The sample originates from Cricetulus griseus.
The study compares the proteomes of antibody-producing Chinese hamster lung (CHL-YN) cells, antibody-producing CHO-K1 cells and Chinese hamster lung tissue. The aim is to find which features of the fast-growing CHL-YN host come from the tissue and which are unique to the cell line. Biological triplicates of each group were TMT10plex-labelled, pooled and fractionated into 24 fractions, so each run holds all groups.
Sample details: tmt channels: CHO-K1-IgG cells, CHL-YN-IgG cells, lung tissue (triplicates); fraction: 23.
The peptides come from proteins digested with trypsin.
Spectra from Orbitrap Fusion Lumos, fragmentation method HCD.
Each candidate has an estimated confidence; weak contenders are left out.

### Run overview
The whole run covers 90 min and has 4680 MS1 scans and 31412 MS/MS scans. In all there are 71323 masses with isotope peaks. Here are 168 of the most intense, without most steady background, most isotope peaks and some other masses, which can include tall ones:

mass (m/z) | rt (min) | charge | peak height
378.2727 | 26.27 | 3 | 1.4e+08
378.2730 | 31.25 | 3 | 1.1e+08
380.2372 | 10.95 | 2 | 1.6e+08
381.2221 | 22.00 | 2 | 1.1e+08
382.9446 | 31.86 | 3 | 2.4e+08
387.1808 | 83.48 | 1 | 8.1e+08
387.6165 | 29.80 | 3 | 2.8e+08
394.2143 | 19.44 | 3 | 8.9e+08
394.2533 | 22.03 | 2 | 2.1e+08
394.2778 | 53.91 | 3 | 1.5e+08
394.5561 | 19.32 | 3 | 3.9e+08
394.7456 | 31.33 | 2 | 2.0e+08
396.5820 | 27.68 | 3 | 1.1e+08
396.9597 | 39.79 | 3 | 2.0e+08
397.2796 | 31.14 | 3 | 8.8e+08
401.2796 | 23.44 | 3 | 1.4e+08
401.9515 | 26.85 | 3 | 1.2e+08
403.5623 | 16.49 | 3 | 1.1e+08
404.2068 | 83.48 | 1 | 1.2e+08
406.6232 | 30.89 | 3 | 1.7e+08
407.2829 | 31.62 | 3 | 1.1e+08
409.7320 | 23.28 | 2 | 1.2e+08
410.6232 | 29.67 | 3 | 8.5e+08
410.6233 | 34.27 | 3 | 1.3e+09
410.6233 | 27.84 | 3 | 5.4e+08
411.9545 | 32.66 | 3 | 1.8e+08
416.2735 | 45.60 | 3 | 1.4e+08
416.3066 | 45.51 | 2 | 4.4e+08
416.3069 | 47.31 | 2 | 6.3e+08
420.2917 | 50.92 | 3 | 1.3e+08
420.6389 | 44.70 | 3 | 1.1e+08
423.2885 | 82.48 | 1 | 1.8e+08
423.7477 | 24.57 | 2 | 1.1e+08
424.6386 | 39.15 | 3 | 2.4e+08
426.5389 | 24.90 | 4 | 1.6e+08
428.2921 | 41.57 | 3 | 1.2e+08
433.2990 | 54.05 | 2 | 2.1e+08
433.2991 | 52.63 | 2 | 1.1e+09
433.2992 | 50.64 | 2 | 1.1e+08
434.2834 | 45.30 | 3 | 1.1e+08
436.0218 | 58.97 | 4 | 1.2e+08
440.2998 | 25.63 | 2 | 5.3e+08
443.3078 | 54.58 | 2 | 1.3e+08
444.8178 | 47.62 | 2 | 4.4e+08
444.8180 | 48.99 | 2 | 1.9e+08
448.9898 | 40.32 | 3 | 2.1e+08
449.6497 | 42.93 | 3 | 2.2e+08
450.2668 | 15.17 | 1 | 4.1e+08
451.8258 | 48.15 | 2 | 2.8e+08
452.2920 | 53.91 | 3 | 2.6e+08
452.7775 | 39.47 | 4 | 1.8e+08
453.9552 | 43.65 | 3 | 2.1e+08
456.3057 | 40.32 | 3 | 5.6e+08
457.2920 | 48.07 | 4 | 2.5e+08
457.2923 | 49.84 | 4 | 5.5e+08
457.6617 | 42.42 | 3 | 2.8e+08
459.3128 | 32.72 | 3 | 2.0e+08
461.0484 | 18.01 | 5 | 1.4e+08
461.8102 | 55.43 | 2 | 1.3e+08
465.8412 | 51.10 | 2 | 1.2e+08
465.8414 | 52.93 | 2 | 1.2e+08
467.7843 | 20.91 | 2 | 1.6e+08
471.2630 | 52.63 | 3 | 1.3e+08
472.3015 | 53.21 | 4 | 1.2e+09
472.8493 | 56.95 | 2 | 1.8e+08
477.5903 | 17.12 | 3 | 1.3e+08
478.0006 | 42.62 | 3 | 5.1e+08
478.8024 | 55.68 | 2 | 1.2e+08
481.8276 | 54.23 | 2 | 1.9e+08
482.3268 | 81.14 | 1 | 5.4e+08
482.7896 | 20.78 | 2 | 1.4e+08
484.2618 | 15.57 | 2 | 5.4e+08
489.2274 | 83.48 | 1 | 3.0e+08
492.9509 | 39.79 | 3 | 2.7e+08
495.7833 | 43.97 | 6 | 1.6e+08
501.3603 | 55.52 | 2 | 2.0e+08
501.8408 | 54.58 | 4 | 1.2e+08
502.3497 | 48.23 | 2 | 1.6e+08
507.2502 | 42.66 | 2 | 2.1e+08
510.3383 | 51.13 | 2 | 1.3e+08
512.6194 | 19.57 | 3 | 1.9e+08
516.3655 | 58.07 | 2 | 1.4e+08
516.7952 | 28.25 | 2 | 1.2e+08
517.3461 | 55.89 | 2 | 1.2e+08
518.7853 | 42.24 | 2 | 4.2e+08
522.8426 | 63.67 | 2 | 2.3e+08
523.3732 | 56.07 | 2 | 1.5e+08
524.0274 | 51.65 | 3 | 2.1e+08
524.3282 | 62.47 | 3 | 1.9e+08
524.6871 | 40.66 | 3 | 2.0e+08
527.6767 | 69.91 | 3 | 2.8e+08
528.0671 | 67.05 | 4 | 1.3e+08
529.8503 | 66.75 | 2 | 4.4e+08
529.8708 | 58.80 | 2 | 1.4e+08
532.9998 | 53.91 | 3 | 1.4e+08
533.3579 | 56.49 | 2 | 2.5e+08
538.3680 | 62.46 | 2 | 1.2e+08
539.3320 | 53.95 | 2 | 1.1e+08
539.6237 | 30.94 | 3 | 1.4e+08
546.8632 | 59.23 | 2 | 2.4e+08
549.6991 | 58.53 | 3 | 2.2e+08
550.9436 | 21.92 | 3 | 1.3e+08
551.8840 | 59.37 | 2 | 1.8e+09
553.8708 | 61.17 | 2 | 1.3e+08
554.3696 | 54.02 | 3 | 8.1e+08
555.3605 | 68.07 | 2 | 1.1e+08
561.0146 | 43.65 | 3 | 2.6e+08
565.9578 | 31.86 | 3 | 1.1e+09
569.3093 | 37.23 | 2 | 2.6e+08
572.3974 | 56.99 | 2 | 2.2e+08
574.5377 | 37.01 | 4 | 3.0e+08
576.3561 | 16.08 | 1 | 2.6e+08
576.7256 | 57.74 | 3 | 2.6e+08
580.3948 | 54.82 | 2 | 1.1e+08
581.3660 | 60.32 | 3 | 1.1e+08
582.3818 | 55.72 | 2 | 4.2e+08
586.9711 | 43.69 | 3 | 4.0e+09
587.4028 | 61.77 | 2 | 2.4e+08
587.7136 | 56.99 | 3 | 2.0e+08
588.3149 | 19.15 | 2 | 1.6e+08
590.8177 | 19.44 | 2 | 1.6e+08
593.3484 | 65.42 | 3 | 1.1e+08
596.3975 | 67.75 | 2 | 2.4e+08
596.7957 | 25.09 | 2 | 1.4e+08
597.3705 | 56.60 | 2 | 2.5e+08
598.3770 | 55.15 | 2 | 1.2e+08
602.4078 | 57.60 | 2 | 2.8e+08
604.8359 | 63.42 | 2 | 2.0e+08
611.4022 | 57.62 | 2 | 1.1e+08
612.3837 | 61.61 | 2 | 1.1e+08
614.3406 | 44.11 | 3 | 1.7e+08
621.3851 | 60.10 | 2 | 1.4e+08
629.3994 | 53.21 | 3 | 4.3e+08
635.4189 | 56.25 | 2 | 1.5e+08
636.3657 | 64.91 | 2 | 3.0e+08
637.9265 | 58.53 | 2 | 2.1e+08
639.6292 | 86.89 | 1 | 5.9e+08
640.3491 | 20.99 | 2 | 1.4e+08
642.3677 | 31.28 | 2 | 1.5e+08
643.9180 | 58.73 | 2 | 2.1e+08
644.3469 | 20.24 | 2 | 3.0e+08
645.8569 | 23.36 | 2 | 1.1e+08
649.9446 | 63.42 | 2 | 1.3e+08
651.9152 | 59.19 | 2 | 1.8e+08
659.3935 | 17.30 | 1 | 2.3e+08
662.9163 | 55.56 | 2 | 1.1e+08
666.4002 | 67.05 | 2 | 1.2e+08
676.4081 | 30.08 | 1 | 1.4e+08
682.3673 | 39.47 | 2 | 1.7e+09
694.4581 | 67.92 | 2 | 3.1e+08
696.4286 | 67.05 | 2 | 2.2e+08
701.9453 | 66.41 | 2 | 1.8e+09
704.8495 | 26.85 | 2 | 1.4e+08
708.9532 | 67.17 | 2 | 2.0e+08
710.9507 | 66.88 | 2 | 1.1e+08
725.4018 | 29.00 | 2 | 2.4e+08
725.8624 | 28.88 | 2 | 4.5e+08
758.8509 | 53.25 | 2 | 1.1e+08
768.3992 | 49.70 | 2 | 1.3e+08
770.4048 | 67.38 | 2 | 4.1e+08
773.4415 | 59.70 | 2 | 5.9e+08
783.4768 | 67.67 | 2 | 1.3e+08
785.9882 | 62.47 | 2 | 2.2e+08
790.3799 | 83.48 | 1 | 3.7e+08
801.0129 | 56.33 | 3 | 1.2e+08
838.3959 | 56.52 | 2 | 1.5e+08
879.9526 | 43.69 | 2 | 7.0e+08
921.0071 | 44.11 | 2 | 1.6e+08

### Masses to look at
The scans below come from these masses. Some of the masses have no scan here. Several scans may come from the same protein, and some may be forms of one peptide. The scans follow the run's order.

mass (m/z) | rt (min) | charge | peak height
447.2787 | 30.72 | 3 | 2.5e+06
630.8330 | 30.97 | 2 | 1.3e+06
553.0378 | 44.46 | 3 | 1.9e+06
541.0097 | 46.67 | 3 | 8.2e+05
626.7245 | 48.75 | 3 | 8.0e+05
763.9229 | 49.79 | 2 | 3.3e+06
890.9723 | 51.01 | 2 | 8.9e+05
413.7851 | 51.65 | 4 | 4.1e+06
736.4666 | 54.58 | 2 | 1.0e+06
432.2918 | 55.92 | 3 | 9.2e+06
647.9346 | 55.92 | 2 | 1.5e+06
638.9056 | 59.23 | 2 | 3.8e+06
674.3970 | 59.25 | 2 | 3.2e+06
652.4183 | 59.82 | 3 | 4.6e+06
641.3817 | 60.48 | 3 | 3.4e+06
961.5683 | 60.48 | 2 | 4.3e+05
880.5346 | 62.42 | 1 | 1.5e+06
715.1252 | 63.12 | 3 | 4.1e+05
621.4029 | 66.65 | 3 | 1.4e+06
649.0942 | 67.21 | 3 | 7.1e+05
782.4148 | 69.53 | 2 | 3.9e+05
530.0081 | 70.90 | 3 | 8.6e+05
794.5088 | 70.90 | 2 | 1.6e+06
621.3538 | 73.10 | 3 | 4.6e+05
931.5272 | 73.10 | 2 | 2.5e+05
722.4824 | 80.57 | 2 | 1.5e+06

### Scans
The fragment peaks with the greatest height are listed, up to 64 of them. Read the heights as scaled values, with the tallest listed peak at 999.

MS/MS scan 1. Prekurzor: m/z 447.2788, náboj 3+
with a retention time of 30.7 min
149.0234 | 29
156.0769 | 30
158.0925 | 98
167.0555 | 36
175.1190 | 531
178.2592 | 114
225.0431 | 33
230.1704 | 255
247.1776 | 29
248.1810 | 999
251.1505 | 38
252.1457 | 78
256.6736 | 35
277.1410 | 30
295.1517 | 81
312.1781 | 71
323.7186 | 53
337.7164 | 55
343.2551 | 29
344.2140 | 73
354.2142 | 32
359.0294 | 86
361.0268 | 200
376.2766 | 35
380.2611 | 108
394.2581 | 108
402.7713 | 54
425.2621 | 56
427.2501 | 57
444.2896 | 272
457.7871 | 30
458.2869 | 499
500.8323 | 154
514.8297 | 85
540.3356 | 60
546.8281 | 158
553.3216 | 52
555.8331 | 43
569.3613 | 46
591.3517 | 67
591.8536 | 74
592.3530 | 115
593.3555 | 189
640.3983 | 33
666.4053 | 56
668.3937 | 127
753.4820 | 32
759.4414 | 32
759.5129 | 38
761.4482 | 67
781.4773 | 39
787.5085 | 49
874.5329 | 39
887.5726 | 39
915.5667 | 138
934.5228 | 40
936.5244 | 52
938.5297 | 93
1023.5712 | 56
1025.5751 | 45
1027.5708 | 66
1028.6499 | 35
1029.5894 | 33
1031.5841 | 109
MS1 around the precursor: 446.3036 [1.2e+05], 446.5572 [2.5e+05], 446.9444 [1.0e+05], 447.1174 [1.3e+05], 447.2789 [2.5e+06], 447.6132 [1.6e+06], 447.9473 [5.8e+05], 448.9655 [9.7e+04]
First choice: [TMT6plex]-AK[TMT6plex]Q[Deamidated]QIHR [fairly high]
Protein: Golgin subfamily B member 1 isoform X11 (Golgb1, A0A9J7JGC2)
Assignments: 175.1190 is y1 | 312.1781 is y2 | 425.2621 is y3 | 553.3216 is y4 | 787.5085 is b3 | 394.2581 is b3++ | 915.5667 is b4 | 458.2869 is b4++ | 1028.6499 is b5 | 514.8297 is b5++ | 158.0925 is y1-NH3 | 295.1517 is y2-NH3 | 759.5129 is a3 | 887.5726 is a4 | 230.1704 is intact tag

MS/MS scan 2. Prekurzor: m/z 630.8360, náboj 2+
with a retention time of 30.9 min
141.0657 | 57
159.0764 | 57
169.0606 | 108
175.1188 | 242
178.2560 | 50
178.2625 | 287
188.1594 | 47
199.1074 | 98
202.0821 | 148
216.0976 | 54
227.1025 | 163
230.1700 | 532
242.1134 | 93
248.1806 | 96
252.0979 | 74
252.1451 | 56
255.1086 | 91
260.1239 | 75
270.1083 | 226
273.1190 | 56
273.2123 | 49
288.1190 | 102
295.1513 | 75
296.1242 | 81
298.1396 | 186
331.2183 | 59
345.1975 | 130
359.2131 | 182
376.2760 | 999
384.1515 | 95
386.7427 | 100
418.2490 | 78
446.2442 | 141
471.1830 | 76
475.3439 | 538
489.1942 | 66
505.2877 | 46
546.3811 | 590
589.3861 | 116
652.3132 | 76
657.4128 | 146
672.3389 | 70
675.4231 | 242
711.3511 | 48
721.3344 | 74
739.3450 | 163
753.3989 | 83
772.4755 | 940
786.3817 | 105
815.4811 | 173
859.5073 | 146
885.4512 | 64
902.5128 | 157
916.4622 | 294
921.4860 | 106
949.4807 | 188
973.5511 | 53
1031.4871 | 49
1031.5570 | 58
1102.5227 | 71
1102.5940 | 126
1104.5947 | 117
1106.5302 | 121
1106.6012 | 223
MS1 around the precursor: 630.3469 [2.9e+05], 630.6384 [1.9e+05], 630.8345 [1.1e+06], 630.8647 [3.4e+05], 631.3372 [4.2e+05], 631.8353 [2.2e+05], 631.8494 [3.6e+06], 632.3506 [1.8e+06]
First choice: [Acetyl]-SGTNSPEAVK[TMT6plex] [high]
Protein: Protein MON2 homolog (Mon2, A0A8C2M3H0)
Assignments: 376.2760 is y1 | 475.3439 is y2 | 546.3811 is y3 | 675.4231 is y4 | 772.4755 is y5 | 386.7427 is y5++ | 859.5073 is y6 | 973.5511 is y7 | 288.1190 is b3 | 489.1942 is b5 | 657.4128 is y4-H2O | 169.0606 is b2-H2O | 270.1083 is b3-H2O | 384.1515 is b4-H2O | 471.1830 is b5-H2O | 159.0764 is a2 | 260.1239 is a3 | 199.1074 is int(PE-CO) | 202.0821 is int(NS) | 216.0976 is int(TN) | 227.1025 is int(PE) | 255.1086 is int(GTN-H2O) | 273.1190 is int(GTN) | 298.1396 is int(PEA) | 230.1700 is intact tag
Probable second peptide in the scan: [TMT6plex]-ESPENVK[TMT6plex] (2+), giving 446.2442 is b2 | 589.3861 is y3 | 672.3389 is b4 | 786.3817 is b5 | 815.4811 is y5 | 885.4512 is b6 | 902.5128 is y6

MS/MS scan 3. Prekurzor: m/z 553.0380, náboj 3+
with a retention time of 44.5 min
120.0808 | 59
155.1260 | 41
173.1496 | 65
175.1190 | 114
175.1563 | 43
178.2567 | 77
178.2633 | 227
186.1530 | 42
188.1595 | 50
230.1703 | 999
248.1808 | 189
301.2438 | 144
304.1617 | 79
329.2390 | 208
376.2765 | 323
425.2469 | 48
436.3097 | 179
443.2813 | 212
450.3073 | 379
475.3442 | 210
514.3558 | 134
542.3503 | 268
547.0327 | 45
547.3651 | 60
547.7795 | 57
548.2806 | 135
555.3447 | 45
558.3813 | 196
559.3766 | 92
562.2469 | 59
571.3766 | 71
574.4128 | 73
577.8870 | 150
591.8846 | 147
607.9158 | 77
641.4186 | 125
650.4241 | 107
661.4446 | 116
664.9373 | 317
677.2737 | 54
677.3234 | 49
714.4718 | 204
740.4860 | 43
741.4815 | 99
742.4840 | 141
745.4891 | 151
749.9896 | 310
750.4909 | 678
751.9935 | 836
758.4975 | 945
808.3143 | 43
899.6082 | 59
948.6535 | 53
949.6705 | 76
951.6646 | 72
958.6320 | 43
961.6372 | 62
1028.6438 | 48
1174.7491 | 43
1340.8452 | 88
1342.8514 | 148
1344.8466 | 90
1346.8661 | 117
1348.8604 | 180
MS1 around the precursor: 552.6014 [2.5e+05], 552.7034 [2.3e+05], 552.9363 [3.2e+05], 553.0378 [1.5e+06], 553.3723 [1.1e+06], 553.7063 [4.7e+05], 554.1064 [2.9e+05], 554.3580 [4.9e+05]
First choice: [TMT6plex]-VNVK[TMT6plex]PSVVK[TMT6plex] [high]
Protein: Zinc finger CCCH domain-containing protein 11A isoform X4 (Zc3h11a, A0A9J7GXN8)
Assignments: 376.2765 is y1 | 475.3442 is y2 | 574.4128 is y3 | 661.4446 is y4 | 758.4975 is y5 | 558.3813 is y6++ | 607.9158 is y7++ | 664.9373 is y8++ | 329.2390 is b1 | 443.2813 is b2 | 542.3503 is b3 | 899.6082 is b4 | 450.3073 is b4++ | 591.8846 is b7++ | 641.4186 is b8++ | 740.4860 is y5-H2O | 301.2438 is a1 | 514.3558 is a3 | 547.0327 is parent-H2O+++ | 547.3651 is parent-NH3+++ | 571.3766 is int(NVK[TMT6plex]) | 230.1703 is intact tag

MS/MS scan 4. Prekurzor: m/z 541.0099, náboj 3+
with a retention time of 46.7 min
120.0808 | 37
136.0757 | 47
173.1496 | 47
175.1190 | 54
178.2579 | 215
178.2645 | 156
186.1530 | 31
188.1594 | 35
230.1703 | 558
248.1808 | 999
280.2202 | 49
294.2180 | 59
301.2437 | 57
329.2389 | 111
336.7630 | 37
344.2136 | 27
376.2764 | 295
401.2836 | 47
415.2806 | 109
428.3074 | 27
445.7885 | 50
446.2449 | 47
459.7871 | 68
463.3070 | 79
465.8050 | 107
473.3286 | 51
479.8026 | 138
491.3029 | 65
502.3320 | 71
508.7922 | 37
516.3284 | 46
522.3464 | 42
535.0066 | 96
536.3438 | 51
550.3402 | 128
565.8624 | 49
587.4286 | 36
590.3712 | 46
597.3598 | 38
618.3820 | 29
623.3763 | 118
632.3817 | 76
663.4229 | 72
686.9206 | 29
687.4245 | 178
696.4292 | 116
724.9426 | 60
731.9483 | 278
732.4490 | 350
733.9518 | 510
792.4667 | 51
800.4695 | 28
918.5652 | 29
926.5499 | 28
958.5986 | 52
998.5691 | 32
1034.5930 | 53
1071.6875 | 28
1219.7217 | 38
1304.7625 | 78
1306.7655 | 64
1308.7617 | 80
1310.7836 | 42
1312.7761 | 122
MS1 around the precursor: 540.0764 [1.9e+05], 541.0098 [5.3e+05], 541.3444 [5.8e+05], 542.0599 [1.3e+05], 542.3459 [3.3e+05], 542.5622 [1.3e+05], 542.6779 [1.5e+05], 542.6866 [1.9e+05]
First choice: [TMT6plex]-K[TMT6plex]LEELSSK[TMT6plex] [high]
Protein: Fatty acid synthase (Fasn, G3GXD7)
Assignments: 376.2764 is y1 | 463.3070 is y2 | 550.3402 is y3 | 663.4229 is y4 | 792.4667 is y5 | 1034.5930 is y7 | 587.4286 is b1 | 294.2180 is b1++ | 415.2806 is b3++ | 958.5986 is b4 | 479.8026 is b4++ | 1071.6875 is b5 | 536.3438 is b5++ | 623.3763 is b7++ | 508.7922 is y7-H2O++ | 535.0066 is parent-H2O+++ | 230.1703 is intact tag

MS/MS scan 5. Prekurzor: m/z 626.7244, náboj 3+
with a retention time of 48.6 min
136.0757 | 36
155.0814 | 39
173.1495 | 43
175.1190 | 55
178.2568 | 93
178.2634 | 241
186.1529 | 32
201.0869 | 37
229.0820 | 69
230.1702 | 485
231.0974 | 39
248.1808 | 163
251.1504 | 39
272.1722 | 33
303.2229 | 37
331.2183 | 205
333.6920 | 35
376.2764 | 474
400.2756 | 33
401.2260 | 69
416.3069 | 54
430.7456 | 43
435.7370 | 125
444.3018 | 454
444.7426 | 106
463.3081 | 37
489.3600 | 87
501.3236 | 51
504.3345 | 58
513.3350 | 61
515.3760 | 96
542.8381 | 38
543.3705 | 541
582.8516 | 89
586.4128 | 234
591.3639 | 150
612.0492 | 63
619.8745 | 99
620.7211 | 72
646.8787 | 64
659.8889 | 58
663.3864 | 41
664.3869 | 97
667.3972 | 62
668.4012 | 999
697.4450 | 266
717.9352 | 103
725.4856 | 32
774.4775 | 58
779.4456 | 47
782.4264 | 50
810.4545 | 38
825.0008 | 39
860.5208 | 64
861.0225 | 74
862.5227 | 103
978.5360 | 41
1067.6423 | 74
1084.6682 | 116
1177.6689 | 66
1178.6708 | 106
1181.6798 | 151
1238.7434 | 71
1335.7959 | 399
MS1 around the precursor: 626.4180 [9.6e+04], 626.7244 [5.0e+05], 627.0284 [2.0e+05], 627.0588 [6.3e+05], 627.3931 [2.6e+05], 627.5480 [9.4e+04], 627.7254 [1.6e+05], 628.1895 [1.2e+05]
First choice: [TMT6plex]-TLVPGPPGSTRPLK[TMT6plex] [high]
Protein: peptidylprolyl isomerase (Fkbp8, G3H495)
Assignments: 376.2764 is y1 | 489.3600 is y2 | 586.4128 is y3 | 1084.6682 is y8 | 542.8381 is y8++ | 591.3639 is y9++ | 1238.7434 is y10 | 619.8745 is y10++ | 1335.7959 is y11 | 668.4012 is y11++ | 717.9352 is y12++ | 774.4775 is y13++ | 331.2183 is b1 | 444.3018 is b2 | 543.3705 is b3 | 697.4450 is b5 | 646.8787 is b11++ | 725.4856 is y4-NH3 | 1067.6423 is y8-NH3 | 582.8516 is y9-NH3++ | 659.8889 is y11-NH3++ | 303.2229 is a1 | 416.3069 is a2 | 515.3760 is a3 | 620.7211 is parent-H2O+++ | 155.0814 is int(PG) | 230.1702 is intact tag

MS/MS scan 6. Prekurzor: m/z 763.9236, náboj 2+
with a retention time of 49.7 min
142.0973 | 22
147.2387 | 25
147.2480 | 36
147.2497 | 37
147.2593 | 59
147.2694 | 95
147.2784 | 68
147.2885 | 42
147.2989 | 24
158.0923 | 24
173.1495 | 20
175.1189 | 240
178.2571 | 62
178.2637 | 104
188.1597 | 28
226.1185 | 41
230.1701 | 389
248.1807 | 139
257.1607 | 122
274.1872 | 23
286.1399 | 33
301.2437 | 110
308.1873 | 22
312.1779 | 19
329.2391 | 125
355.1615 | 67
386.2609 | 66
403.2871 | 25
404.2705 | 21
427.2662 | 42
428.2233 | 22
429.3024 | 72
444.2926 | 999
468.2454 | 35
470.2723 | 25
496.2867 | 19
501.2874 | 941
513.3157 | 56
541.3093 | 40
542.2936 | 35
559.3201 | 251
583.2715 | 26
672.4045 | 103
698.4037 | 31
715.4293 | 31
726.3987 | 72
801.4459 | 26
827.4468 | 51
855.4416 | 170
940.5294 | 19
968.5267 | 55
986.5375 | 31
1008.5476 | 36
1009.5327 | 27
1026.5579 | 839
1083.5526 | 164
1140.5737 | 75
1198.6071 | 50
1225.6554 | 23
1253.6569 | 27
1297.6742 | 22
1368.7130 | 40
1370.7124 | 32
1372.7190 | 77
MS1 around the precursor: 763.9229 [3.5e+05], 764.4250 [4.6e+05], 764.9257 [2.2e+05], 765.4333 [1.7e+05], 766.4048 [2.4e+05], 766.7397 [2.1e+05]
First choice: [TMT6plex]-VGDPQELN[Deamidated]GIVR [high]
Protein: Fatty acid synthase (Fasn, G3GXD7)
Assignments: 175.1189 is y1 | 274.1872 is y2 | 444.2926 is y4 | 559.3201 is y5 | 672.4045 is y6 | 801.4459 is y7 | 1026.5579 is y9 | 1198.6071 is y11 | 329.2391 is b1 | 386.2609 is b2 | 501.2874 is b3 | 726.3987 is b5 | 855.4416 is b6 | 968.5267 is b7 | 1083.5526 is b8 | 1140.5737 is b9 | 1253.6569 is b10 | 158.0923 is y1-NH3 | 257.1607 is y2-NH3 | 427.2662 is y4-NH3 | 542.2936 is y5-NH3 | 1008.5476 is y9-H2O | 1009.5327 is y9-NH3 | 301.2437 is a1 | 698.4037 is a5 | 827.4468 is a6 | 940.5294 is a7 | 1225.6554 is a10 | 226.1185 is int(PQ) | 286.1399 is int(LN[Deamidated]G) | 355.1615 is int(PQE) | 468.2454 is int(PQEL) | 583.2715 is int(PQELN[Deamidated]) | 230.1701 is intact tag

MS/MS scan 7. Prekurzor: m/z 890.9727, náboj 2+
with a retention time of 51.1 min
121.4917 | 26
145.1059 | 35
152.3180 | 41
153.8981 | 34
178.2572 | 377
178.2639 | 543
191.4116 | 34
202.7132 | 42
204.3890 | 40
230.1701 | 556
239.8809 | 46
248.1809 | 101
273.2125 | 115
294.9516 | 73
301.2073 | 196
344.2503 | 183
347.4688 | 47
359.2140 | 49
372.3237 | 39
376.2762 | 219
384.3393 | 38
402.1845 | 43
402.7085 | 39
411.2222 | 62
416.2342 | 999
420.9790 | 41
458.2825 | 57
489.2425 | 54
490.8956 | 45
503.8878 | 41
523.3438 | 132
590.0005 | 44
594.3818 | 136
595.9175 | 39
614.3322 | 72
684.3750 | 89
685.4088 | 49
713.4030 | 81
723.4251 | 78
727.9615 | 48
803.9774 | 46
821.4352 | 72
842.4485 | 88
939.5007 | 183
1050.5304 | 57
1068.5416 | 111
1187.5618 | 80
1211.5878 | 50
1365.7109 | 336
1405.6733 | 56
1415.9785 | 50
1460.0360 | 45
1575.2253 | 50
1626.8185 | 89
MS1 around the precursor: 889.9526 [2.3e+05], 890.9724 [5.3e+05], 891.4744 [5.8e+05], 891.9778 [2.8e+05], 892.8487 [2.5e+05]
First choice: [TMT6plex]-ADPTVESEEAFK[TMT6plex] [high]
Protein: Mortality factor 4-like protein 2 (Morf4l2, A0A061HV37)
Assignments: 376.2762 is y1 | 523.3438 is y2 | 594.3818 is y3 | 723.4251 is y4 | 939.5007 is y6 | 1068.5416 is y7 | 1365.7109 is y10 | 301.2073 is b1 | 416.2342 is b2 | 614.3322 is b4 | 713.4030 is b5 | 842.4485 is b6 | 1187.5618 is b9 | 1405.6733 is b11 | 1050.5304 is y7-H2O | 273.2125 is a1 | 685.4088 is a5 | 230.1701 is intact tag

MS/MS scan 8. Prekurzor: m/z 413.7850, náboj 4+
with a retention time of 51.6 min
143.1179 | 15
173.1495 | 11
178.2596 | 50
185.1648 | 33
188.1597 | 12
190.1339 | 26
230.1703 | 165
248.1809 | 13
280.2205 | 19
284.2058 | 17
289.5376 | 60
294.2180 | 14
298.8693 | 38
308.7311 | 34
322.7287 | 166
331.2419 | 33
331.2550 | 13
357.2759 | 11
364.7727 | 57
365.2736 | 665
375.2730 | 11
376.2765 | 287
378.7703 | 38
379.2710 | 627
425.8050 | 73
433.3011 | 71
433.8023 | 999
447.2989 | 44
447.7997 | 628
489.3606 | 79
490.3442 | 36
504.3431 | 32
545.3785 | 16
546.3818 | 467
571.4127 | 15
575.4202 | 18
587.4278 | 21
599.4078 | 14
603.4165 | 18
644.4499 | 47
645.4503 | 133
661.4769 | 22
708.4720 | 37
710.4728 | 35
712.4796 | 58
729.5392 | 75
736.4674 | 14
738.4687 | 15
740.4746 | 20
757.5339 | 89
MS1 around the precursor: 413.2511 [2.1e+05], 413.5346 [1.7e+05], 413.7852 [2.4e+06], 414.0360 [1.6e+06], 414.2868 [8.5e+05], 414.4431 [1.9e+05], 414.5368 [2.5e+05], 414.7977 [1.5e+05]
First choice: [TMT6plex]-K[TMT6plex]GLHLVGLK[TMT6plex] [high]
Protein: Fatty acid synthase (Fasn, G3GXD7)
Assignments: 376.2765 is y1 | 489.3606 is y2 | 546.3818 is y3 | 645.4503 is y4 | 587.4278 is b1 | 294.2180 is b1++ | 644.4499 is b2 | 322.7287 is b2++ | 757.5339 is b3 | 379.2710 is b3++ | 447.7997 is b4++ | 298.8693 is b4+++ | 504.3431 is b5++ | 729.5392 is a3 | 230.1703 is intact tag

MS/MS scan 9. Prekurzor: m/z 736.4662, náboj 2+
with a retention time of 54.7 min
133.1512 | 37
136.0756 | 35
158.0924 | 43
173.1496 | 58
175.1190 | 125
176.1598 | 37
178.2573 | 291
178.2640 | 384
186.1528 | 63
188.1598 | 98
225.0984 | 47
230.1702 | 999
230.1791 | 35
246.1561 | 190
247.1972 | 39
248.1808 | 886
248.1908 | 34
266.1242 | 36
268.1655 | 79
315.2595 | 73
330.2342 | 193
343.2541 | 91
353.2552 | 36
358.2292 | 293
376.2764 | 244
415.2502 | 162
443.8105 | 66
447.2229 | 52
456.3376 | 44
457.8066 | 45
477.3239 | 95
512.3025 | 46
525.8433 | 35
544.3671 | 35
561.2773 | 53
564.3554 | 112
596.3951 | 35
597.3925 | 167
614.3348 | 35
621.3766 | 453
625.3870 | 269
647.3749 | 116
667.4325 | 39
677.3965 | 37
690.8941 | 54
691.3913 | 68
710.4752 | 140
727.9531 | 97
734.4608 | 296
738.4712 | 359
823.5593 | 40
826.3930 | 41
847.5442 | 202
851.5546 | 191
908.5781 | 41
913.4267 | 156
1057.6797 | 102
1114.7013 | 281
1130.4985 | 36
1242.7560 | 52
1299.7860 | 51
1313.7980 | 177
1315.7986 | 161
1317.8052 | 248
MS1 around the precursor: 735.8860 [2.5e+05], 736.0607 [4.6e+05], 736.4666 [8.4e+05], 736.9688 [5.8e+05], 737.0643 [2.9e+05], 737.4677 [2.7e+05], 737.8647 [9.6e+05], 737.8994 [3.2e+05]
First choice: [TMT6plex]-QGPLLIGSTK[TMT6plex] [high]
Protein: Fatty acid synthase (Fasn, G3GXD7)
Assignments: 376.2764 is y1 | 477.3239 is y2 | 564.3554 is y3 | 621.3766 is y4 | 734.4608 is y5 | 847.5442 is y6 | 1057.6797 is y8 | 1114.7013 is y9 | 358.2292 is b1 | 415.2502 is b2 | 512.3025 is b3 | 625.3870 is b4 | 738.4712 is b5 | 851.5546 is b6 | 908.5781 is b7 | 330.2342 is a1 | 597.3925 is a4 | 710.4752 is a5 | 823.5593 is a6 | 727.9531 is parent-NH3++ | 268.1655 is int(GPL) | 230.1702 is intact tag

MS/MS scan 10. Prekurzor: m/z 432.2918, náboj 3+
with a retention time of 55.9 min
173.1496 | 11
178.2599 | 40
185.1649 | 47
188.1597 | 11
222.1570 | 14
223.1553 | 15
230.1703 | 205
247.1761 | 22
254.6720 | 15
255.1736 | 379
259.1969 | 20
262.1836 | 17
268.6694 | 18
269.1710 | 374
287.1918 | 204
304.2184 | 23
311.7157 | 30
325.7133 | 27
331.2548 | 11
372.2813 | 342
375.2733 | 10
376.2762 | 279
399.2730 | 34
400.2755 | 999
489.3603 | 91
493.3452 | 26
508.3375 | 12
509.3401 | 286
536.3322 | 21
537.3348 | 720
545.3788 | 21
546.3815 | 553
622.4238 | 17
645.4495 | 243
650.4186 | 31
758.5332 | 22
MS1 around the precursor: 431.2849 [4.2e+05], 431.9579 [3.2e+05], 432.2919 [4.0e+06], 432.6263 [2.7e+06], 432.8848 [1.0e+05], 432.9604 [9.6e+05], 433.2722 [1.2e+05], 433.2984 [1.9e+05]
Relative to scan 8, this peptide measures about 357.26 Da lighter. Recurring here: scan 8's y1, y2, y3 and y4. Shifted by that mass, divided by the ion's charge: that scan's b2 to 287.1918 (b1 here), b3 to 400.2755 (b2 here), b4++ to 269.1710 (b3++ here), b5++ to 325.7133 (b4++ here).
First choice: [TMT6plex]-GLHLVGLK[TMT6plex] [high]
Protein: Fatty acid synthase (Fasn, G3GXD7)
Assignments: 376.2762 is y1 | 489.3603 is y2 | 546.3815 is y3 | 645.4495 is y4 | 758.5332 is y5 | 287.1918 is b1 | 400.2755 is b2 | 537.3348 is b3 | 269.1710 is b3++ | 650.4186 is b4 | 325.7133 is b4++ | 259.1969 is a1 | 372.2813 is a2 | 509.3401 is a3 | 622.4238 is a4 | 230.1703 is intact tag

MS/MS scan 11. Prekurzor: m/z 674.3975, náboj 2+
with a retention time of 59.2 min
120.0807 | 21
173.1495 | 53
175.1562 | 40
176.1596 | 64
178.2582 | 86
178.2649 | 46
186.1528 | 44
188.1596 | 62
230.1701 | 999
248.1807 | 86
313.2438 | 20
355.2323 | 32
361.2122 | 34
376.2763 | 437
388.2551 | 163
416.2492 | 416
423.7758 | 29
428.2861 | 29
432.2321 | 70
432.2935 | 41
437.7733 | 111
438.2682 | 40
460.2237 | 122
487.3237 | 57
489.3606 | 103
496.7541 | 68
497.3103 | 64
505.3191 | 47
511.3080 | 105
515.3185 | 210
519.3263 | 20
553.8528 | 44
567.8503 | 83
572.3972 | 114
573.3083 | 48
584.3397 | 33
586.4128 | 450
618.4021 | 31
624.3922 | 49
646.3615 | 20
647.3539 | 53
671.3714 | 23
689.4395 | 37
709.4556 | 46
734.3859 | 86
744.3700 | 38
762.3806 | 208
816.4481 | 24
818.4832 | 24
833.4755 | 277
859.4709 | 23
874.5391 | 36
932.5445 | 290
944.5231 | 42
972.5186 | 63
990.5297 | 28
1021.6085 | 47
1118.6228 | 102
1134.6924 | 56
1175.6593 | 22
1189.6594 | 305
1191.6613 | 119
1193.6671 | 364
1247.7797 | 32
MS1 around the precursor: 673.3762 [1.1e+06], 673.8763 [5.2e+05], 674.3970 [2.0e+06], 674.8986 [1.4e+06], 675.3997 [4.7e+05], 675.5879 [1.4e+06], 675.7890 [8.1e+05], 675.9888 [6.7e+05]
First choice: [TMT6plex]-WVC[Carbamidomethyl]SPLK[TMT6plex] [fairly high]
Protein: Fatty acid synthase (Fasn, G3GXD7)
Assignments: 376.2763 is y1 | 489.3606 is y2 | 586.4128 is y3 | 833.4755 is y5 | 932.5445 is y6 | 416.2492 is b1 | 515.3185 is b2 | 762.3806 is b4 | 972.5186 is b6 | 816.4481 is y5-NH3 | 497.3103 is b2-H2O | 744.3700 is b4-H2O | 388.2551 is a1 | 487.3237 is a2 | 647.3539 is a3 | 734.3859 is a4 | 944.5231 is a6 | 230.1701 is intact tag

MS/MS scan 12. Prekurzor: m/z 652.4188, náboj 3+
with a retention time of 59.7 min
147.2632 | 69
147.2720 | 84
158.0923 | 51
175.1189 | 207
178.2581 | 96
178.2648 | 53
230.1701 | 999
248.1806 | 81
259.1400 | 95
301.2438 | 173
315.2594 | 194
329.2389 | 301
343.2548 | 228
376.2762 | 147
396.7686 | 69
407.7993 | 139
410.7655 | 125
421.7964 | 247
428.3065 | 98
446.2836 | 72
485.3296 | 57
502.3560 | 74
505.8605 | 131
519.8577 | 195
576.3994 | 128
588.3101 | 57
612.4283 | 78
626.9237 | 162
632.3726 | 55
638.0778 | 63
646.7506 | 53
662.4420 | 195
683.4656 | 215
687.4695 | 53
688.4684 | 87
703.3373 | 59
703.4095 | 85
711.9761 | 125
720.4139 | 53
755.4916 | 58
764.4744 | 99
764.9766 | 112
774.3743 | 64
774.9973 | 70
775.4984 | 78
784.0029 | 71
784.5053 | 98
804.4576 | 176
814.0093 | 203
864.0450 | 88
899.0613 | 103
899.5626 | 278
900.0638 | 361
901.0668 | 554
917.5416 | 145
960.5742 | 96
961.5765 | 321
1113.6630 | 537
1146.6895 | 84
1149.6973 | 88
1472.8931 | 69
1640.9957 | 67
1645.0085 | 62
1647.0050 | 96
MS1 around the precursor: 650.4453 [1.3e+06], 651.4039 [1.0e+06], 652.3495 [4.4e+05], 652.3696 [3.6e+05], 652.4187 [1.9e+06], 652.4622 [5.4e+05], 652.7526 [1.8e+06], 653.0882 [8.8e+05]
First choice: [TMT6plex]-VVGK[TMT6plex]PVLTAVSGITR [high]
Protein: Zinc finger CCCH domain-containing protein 11A isoform X4 (Zc3h11a, A0A9J7GXN8)
Assignments: 175.1189 is y1 | 632.3726 is y6 | 703.4095 is y7 | 804.4576 is y8 | 917.5416 is y9 | 1113.6630 is y11 | 764.4744 is y13++ | 814.0093 is y14++ | 329.2389 is b1 | 428.3065 is b2 | 485.3296 is b3 | 421.7964 is b4++ | 519.8577 is b6++ | 576.3994 is b7++ | 626.9237 is b8++ | 662.4420 is b9++ | 711.9761 is b10++ | 755.4916 is b11++ | 784.0029 is b12++ | 158.0923 is y1-NH3 | 259.1400 is y2-NH3 | 774.9973 is b12-H2O++ | 301.2438 is a1 | 230.1701 is intact tag | 764.9766 is y13++ isotope | 775.4984 is b12-H2O++ isotope | 784.5053 is b12++ isotope

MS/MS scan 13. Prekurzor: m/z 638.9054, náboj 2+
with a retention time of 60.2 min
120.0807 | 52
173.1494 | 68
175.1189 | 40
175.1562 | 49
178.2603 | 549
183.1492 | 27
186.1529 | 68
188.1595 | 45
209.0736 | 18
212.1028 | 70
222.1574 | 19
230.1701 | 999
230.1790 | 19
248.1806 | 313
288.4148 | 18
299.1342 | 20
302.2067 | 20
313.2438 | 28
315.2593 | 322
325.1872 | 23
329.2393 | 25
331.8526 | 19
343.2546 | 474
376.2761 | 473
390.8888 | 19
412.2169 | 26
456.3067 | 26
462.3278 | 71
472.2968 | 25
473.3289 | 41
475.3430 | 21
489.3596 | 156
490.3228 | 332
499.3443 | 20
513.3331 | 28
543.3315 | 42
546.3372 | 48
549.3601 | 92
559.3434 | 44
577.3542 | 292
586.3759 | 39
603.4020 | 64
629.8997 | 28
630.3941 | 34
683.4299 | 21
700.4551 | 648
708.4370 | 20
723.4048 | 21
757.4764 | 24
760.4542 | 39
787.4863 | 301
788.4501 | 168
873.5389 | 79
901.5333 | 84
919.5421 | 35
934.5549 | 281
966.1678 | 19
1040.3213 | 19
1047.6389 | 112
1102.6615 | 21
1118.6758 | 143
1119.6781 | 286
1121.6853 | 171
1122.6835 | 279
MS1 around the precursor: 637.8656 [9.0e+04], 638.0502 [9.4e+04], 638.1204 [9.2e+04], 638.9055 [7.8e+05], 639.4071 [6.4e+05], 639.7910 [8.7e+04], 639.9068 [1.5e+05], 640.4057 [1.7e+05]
First choice: [TMT6plex]-LFSPNIK[TMT6plex] [high]
Protein: Protein MON2 homolog (Mon2, A0A8C2M3H0)
Assignments: 376.2761 is y1 | 489.3596 is y2 | 603.4020 is y3 | 700.4551 is y4 | 787.4863 is y5 | 934.5549 is y6 | 343.2546 is b1 | 490.3228 is b2 | 577.3542 is b3 | 788.4501 is b5 | 901.5333 is b6 | 586.3759 is y3-NH3 | 683.4299 is y4-NH3 | 559.3434 is b3-H2O | 315.2593 is a1 | 462.3278 is a2 | 549.3601 is a3 | 760.4542 is a5 | 873.5389 is a6 | 629.8997 is parent-H2O++ | 630.3941 is parent-NH3++ | 212.1028 is int(PN) | 299.1342 is int(SPN) | 325.1872 is int(PNI) | 412.2169 is int(SPNI) | 120.0807 is immonium F | 230.1701 is intact tag

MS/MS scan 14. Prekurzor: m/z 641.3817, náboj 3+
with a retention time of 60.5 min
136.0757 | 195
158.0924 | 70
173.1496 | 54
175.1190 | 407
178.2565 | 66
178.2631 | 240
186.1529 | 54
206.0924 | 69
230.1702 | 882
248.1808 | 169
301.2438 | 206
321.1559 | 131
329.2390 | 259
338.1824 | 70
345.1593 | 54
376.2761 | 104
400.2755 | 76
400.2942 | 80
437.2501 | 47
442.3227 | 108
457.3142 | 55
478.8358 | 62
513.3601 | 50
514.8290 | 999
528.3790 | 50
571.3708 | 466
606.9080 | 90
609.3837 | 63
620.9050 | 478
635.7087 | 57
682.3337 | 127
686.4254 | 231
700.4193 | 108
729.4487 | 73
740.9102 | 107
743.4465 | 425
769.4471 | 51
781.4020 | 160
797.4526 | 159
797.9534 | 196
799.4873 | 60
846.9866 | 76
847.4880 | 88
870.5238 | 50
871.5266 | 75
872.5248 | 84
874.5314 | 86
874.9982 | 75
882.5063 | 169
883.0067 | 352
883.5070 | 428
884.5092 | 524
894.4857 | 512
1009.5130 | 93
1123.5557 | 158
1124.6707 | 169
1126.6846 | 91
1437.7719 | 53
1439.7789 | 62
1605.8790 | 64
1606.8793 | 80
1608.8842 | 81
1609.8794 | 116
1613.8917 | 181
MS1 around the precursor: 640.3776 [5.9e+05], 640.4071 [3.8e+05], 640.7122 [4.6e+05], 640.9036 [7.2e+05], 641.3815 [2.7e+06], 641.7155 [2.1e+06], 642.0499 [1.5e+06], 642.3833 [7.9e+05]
First choice: [TMT6plex]-VLK[TMT6plex]NDLVMNVYR [high]
Protein: Fatty acid synthase (Fasn, G3GXD7)
Assignments: 175.1190 is y1 | 338.1824 is y2 | 437.2501 is y3 | 682.3337 is y5 | 781.4020 is y6 | 894.4857 is y7 | 1009.5130 is y8 | 1123.5557 is y9 | 740.9102 is y10++ | 797.4526 is y11++ | 329.2390 is b1 | 442.3227 is b2 | 400.2942 is b3++ | 457.3142 is b4++ | 514.8290 is b5++ | 571.3708 is b6++ | 620.9050 is b7++ | 686.4254 is b8++ | 743.4465 is b9++ | 158.0924 is y1-NH3 | 321.1559 is y2-NH3 | 301.2438 is a1 | 635.7087 is parent-NH3+++ | 345.1593 is int(VMN) | 700.4193 is int(LK[TMT6plex]ND) | 136.0757 is immonium Y | 230.1702 is intact tag | 797.9534 is y11++ isotope

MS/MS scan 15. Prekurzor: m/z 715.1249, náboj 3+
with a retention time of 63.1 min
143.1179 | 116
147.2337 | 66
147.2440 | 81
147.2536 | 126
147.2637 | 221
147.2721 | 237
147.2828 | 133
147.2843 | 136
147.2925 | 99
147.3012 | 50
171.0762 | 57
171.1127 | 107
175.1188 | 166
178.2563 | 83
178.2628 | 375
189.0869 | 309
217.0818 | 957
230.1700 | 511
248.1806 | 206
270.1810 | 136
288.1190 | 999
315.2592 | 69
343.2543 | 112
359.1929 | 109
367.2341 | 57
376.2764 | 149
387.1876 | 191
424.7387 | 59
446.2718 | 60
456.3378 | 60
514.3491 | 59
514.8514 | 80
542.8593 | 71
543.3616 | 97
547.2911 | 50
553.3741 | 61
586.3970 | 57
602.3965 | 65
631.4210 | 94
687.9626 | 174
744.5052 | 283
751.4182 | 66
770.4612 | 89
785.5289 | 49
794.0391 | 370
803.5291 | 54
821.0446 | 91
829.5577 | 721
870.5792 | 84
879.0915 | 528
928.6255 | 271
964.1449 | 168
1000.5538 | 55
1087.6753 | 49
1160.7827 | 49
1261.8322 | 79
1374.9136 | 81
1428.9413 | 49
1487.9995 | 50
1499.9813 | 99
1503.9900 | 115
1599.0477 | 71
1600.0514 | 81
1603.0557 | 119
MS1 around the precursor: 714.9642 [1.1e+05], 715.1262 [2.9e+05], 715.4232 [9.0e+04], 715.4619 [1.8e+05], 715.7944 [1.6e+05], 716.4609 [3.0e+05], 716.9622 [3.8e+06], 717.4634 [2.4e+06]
First choice: SEAVVAVLLTK[TMT6plex]K[TMT6plex]SLAR [high]
Protein: Fatty acid synthase (Fasn, G3GXD7)
Assignments: 175.1188 is y1 | 446.2718 is y4 | 803.5291 is y5 | 1160.7827 is y6 | 1261.8322 is y7 | 631.4210 is y7++ | 1374.9136 is y8 | 687.9626 is y8++ | 1487.9995 is y9 | 744.5052 is y9++ | 794.0391 is y10++ | 829.5577 is y11++ | 879.0915 is y12++ | 928.6255 is y13++ | 964.1449 is y14++ | 217.0818 is b2 | 288.1190 is b3 | 387.1876 is b4 | 821.0446 is y11-NH3++ | 870.5792 is y12-NH3++ | 189.0869 is a2 | 359.1929 is a4 | 143.1179 is int(AV-CO) | 171.1127 is int(AV) | 270.1810 is int(AVV) | 230.1700 is intact tag

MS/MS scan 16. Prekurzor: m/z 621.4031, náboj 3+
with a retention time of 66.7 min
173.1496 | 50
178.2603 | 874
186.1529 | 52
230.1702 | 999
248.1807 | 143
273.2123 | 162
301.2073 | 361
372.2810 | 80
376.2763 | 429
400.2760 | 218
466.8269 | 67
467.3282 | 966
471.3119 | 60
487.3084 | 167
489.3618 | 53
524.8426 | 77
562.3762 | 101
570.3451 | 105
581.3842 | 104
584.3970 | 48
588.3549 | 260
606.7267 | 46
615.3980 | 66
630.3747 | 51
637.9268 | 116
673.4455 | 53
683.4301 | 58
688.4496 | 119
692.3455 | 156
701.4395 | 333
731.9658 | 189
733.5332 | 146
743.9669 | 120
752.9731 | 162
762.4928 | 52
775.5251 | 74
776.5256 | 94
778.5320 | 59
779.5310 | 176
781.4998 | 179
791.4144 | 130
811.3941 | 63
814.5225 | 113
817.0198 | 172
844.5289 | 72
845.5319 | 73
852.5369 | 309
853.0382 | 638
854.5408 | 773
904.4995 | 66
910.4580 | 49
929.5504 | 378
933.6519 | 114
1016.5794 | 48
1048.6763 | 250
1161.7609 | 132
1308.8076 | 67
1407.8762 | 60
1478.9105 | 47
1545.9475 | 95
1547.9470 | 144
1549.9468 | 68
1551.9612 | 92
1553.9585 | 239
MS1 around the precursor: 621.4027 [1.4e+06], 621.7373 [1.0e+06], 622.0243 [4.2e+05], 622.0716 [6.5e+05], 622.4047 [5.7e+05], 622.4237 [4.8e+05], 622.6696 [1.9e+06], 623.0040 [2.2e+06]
First choice: [TMT6plex]-AVSTLIDSLK[TMT6plex]K[TMT6plex] [high]
Protein: Protein MON2 homolog (Mon2, A0A8C2M3H0)
Assignments: 376.2763 is y1 | 733.5332 is y2 | 933.6519 is y4 | 467.3282 is y4++ | 1048.6763 is y5 | 524.8426 is y5++ | 1161.7609 is y6 | 581.3842 is y6++ | 637.9268 is y7++ | 688.4496 is y8++ | 731.9658 is y9++ | 781.4998 is y10++ | 301.2073 is b1 | 400.2760 is b2 | 487.3084 is b3 | 588.3549 is b4 | 701.4395 is b5 | 814.5225 is b6 | 929.5504 is b7 | 1016.5794 is b8 | 743.9669 is b10++ | 570.3451 is b4-H2O | 683.4301 is b5-H2O | 273.2123 is a1 | 372.2810 is a2 | 673.4455 is a5 | 615.3980 is parent-H2O+++ | 230.1702 is intact tag

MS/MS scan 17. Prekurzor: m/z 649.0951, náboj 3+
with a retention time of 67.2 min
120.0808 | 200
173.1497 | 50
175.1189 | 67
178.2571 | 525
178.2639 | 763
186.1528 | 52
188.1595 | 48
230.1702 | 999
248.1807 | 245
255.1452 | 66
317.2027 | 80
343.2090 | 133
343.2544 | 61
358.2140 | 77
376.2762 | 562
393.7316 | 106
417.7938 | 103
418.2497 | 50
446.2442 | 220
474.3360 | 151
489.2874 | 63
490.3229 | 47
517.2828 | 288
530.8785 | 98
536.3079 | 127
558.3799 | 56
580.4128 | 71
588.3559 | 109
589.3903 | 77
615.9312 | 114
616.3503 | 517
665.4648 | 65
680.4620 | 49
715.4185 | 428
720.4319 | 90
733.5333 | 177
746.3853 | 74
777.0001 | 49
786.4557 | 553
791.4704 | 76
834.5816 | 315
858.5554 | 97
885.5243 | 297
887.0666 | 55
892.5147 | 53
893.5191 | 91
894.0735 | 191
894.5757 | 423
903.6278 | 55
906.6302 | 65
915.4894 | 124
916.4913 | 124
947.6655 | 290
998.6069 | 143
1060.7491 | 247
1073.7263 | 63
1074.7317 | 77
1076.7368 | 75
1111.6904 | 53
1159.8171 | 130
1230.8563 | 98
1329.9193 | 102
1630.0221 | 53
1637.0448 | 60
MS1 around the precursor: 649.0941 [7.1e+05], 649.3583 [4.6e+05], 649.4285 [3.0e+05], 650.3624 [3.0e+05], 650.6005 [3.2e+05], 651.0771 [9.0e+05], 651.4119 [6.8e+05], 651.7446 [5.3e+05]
First choice: [TMT6plex]-SEAVVAVLLTK[TMT6plex]K[TMT6plex] [high]
Protein: Fatty acid synthase (Fasn, G3GXD7)
Assignments: 376.2762 is y1 | 733.5333 is y2 | 834.5816 is y3 | 417.7938 is y3++ | 947.6655 is y4 | 474.3360 is y4++ | 1060.7491 is y5 | 530.8785 is y5++ | 1159.8171 is y6 | 580.4128 is y6++ | 1230.8563 is y7 | 615.9312 is y7++ | 1329.9193 is y8 | 665.4648 is y8++ | 317.2027 is b1 | 446.2442 is b2 | 517.2828 is b3 | 616.3503 is b4 | 715.4185 is b5 | 786.4557 is b6 | 885.5243 is b7 | 998.6069 is b8 | 1111.6904 is b9 | 418.2497 is a2 | 489.2874 is a3 | 588.3559 is a4 | 230.1702 is intact tag

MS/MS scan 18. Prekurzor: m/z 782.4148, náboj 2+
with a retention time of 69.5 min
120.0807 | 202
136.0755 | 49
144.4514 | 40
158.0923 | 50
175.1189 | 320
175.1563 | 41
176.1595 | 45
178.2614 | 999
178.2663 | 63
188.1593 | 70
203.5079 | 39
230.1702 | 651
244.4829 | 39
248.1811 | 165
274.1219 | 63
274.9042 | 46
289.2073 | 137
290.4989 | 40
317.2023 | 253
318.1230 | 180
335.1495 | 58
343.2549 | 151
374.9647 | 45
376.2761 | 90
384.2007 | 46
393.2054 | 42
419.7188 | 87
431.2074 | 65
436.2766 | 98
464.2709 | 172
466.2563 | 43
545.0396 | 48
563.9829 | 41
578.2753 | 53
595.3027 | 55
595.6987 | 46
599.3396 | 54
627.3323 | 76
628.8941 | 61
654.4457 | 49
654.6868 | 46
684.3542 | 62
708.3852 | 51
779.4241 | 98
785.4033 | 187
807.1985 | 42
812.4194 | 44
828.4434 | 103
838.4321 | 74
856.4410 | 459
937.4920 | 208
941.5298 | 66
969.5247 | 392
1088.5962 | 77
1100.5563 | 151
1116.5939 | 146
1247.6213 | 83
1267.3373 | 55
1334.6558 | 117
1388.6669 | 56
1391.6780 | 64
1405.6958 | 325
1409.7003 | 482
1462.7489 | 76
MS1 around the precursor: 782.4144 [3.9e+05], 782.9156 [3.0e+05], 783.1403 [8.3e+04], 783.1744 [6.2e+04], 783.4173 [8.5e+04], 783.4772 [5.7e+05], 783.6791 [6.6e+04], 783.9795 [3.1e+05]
First choice: [TMT6plex]-SFYGTALFLC[Carbamidomethyl]R [high]
Protein: Fatty acid synthase (Fasn, G3GXD7)
Assignments: 175.1189 is y1 | 335.1495 is y2 | 595.3027 is y4 | 708.3852 is y5 | 779.4241 is y6 | 937.4920 is y8 | 1100.5563 is y9 | 1247.6213 is y10 | 317.2023 is b1 | 464.2709 is b2 | 627.3323 is b3 | 684.3542 is b4 | 785.4033 is b5 | 856.4410 is b6 | 969.5247 is b7 | 1116.5939 is b8 | 158.0923 is y1-NH3 | 318.1230 is y2-NH3 | 431.2074 is y3-NH3 | 578.2753 is y4-NH3 | 838.4321 is b6-H2O | 289.2073 is a1 | 436.2766 is a2 | 599.3396 is a3 | 828.4434 is a6 | 941.5298 is a7 | 1088.5962 is a8 | 274.1219 is int(LC[Carbamidomethyl]) | 120.0807 is immonium F | 136.0755 is immonium Y | 230.1702 is intact tag

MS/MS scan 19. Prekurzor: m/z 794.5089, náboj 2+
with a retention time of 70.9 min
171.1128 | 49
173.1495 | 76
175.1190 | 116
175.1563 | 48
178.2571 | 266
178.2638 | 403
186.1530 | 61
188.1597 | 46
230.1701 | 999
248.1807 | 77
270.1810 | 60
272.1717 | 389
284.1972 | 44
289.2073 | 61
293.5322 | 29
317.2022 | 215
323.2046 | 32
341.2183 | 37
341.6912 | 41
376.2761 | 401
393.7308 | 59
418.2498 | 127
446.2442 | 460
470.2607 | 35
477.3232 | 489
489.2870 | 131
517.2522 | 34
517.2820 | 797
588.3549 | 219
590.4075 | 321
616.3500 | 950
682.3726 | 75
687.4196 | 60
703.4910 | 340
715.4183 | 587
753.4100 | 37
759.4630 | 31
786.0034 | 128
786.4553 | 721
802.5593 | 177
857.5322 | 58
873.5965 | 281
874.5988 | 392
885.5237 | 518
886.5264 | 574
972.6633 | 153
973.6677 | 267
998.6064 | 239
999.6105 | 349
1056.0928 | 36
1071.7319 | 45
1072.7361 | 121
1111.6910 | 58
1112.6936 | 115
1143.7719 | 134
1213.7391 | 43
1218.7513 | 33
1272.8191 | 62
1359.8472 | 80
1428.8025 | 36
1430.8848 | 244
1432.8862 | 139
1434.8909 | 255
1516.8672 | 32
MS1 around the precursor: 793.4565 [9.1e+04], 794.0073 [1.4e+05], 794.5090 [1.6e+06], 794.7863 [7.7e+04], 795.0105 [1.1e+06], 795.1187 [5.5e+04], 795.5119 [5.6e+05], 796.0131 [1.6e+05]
Relative to scan 17, this peptide measures about 357.26 Da lighter. The peaks in common include scan 17's b3, b4, b5, b6, b7, b8, b9 and y1. Moved by the same mass: scan 17's y3 to 477.3232 (y2 here), y4 to 590.4075 (y3 here), y5 to 703.4910 (y4 here), y6 to 802.5593 (y5 here), y7 to 873.5965 (y6 here).
First choice: [TMT6plex]-SEAVVAVLLTK[TMT6plex] [high]
Protein: Fatty acid synthase (Fasn, G3GXD7)
Assignments: 376.2761 is y1 | 477.3232 is y2 | 590.4075 is y3 | 703.4910 is y4 | 802.5593 is y5 | 873.5965 is y6 | 972.6633 is y7 | 1071.7319 is y8 | 317.2022 is b1 | 446.2442 is b2 | 517.2820 is b3 | 616.3500 is b4 | 715.4183 is b5 | 786.4553 is b6 | 885.5237 is b7 | 998.6064 is b8 | 1111.6910 is b9 | 289.2073 is a1 | 418.2498 is a2 | 489.2870 is a3 | 588.3549 is a4 | 687.4196 is a5 | 857.5322 is a7 | 171.1128 is int(AV) | 270.1810 is int(AVV) | 284.1972 is int(AVL) | 341.2183 is int(AVVA) | 230.1701 is intact tag | 886.5264 is b7 isotope

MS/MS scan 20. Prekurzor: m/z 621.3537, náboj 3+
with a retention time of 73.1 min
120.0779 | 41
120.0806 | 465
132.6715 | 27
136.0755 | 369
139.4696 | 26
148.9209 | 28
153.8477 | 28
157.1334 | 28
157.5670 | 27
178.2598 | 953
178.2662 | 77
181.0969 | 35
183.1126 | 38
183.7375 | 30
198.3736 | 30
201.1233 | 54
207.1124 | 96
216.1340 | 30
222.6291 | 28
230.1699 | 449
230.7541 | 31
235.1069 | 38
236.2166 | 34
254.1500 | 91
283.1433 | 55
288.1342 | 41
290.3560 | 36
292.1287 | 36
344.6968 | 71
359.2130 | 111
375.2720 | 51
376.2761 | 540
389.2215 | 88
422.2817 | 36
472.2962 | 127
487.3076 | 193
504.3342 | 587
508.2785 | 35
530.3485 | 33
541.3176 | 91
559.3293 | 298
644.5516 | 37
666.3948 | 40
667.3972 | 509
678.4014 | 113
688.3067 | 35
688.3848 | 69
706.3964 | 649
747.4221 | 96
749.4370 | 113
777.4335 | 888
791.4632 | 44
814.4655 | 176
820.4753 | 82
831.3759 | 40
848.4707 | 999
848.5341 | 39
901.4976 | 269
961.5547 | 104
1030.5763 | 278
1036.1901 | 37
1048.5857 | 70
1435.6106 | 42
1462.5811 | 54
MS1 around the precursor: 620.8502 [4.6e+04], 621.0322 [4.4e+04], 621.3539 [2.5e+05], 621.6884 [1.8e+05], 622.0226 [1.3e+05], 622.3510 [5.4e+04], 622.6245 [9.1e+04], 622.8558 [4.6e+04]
First choice: [TMT6plex]-ELSFAALSFYQK[TMT6plex] [high]
Protein: Fatty acid synthase (Fasn, G3GXD7)
Assignments: 376.2761 is y1 | 504.3342 is y2 | 667.3972 is y3 | 814.4655 is y4 | 901.4976 is y5 | 359.2130 is b1 | 472.2962 is b2 | 559.3293 is b3 | 706.3964 is b4 | 777.4335 is b5 | 848.4707 is b6 | 961.5547 is b7 | 1048.5857 is b8 | 487.3076 is y2-NH3 | 541.3176 is b3-H2O | 688.3848 is b4-H2O | 1030.5763 is b8-H2O | 678.4014 is a4 | 749.4370 is a5 | 820.4753 is a6 | 183.1126 is int(LS-H2O) | 201.1233 is int(LS) | 207.1124 is int(SF-CO) | 235.1069 is int(SF) | 292.1287 is int(YQ) | 120.0806 is immonium F | 136.0755 is immonium Y | 230.1699 is intact tag

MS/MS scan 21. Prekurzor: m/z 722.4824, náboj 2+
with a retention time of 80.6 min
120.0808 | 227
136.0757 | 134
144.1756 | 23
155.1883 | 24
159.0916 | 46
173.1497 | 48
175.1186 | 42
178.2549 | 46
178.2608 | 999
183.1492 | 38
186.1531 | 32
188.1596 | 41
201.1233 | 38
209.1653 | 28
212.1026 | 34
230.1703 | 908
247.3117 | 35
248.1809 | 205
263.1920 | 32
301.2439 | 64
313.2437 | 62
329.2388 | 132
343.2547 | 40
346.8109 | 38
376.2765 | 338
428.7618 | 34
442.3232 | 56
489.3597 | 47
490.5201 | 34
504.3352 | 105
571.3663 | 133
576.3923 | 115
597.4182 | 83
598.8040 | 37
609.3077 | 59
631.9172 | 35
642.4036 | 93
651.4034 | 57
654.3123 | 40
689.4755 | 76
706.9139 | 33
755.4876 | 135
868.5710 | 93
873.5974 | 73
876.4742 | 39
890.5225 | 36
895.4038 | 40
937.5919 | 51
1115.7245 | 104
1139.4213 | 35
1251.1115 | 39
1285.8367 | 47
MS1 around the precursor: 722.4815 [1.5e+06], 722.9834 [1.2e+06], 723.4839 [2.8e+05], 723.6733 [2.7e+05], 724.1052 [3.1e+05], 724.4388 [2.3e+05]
First choice: [TMT6plex]-VLEALLSLK[TMT6plex] [high]
Protein: Fatty acid synthase (Fasn, G3GXD7)
Assignments: 376.2765 is y1 | 489.3597 is y2 | 576.3923 is y3 | 689.4755 is y4 | 873.5974 is y6 | 1115.7245 is y8 | 329.2388 is b1 | 442.3232 is b2 | 571.3663 is b3 | 642.4036 is b4 | 755.4876 is b5 | 868.5710 is b6 | 937.5919 is b7-H2O | 301.2439 is a1 | 230.1703 is intact tag

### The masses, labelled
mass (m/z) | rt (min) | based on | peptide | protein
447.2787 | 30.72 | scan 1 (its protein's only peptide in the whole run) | [TMT6plex]-AK[TMT6plex]Q[Deamidated]QIHR | Golgb1 (rests on one peptide)
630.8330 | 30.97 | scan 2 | [Acetyl]-SGTNSPEAVK[TMT6plex] | Mon2
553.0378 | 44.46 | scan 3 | [TMT6plex]-VNVK[TMT6plex]PSVVK[TMT6plex] | Zc3h11a
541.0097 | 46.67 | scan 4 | [TMT6plex]-K[TMT6plex]LEELSSK[TMT6plex] | Fasn
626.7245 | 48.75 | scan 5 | [TMT6plex]-TLVPGPPGSTRPLK[TMT6plex] | Fkbp8
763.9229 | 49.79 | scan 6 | [TMT6plex]-VGDPQELN[Deamidated]GIVR | Fasn
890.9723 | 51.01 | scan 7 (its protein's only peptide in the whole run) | [TMT6plex]-ADPTVESEEAFK[TMT6plex] | Morf4l2 (rests on one peptide)
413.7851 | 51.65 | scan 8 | [TMT6plex]-K[TMT6plex]GLHLVGLK[TMT6plex] | Fasn
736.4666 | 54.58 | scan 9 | [TMT6plex]-QGPLLIGSTK[TMT6plex] | Fasn
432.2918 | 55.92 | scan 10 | [TMT6plex]-GLHLVGLK[TMT6plex] | Fasn
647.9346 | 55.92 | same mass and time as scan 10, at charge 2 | [TMT6plex]-GLHLVGLK[TMT6plex] | Fasn
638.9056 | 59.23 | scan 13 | [TMT6plex]-LFSPNIK[TMT6plex] | Mon2
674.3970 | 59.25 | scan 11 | [TMT6plex]-WVC[Carbamidomethyl]SPLK[TMT6plex] | Fasn
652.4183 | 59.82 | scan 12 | [TMT6plex]-VVGK[TMT6plex]PVLTAVSGITR | Zc3h11a
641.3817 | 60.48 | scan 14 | [TMT6plex]-VLK[TMT6plex]NDLVMNVYR | Fasn
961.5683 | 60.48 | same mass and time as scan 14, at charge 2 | [TMT6plex]-VLK[TMT6plex]NDLVMNVYR | Fasn
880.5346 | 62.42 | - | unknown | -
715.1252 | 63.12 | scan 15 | SEAVVAVLLTK[TMT6plex]K[TMT6plex]SLAR | Fasn
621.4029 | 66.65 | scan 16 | [TMT6plex]-AVSTLIDSLK[TMT6plex]K[TMT6plex] | Mon2
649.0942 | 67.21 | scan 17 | [TMT6plex]-SEAVVAVLLTK[TMT6plex]K[TMT6plex] | Fasn
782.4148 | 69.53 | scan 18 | [TMT6plex]-SFYGTALFLC[Carbamidomethyl]R | Fasn
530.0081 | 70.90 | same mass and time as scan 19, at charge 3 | [TMT6plex]-SEAVVAVLLTK[TMT6plex] | Fasn
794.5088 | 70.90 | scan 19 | [TMT6plex]-SEAVVAVLLTK[TMT6plex] | Fasn
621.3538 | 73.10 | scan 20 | [TMT6plex]-ELSFAALSFYQK[TMT6plex] | Fasn
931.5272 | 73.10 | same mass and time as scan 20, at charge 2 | [TMT6plex]-ELSFAALSFYQK[TMT6plex] | Fasn
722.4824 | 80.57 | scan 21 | [TMT6plex]-VLEALLSLK[TMT6plex] | Fasn

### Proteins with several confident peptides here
- Scans 2, 13 and 16: 3 peptides of Protein MON2 homolog (Mon2, A0A8C2M3H0). These scans cover residues 2-11, 281-287 and 1647-1657 of its 1716 residues.
- Scans 3 and 12: 2 peptides of Zinc finger CCCH domain-containing protein 11A isoform X4 (Zc3h11a, A0A9J7GXN8). These scans cover residues 573-587 and 632-640 of its 791 residues.
- Scans 4, 6, 8, 9, 10, 11, 14, 15, 17, 18, 19, 20 and 21: 13 peptides of Fatty acid synthase (Fasn, G3GXD7). These scans cover residues 225-240, 299-310, 317-326, 1377-1385, 1387-1397, 1488-1499, 1538-1544, 2179-2186, 2375-2383 and 2407-2418 of its 2503 residues.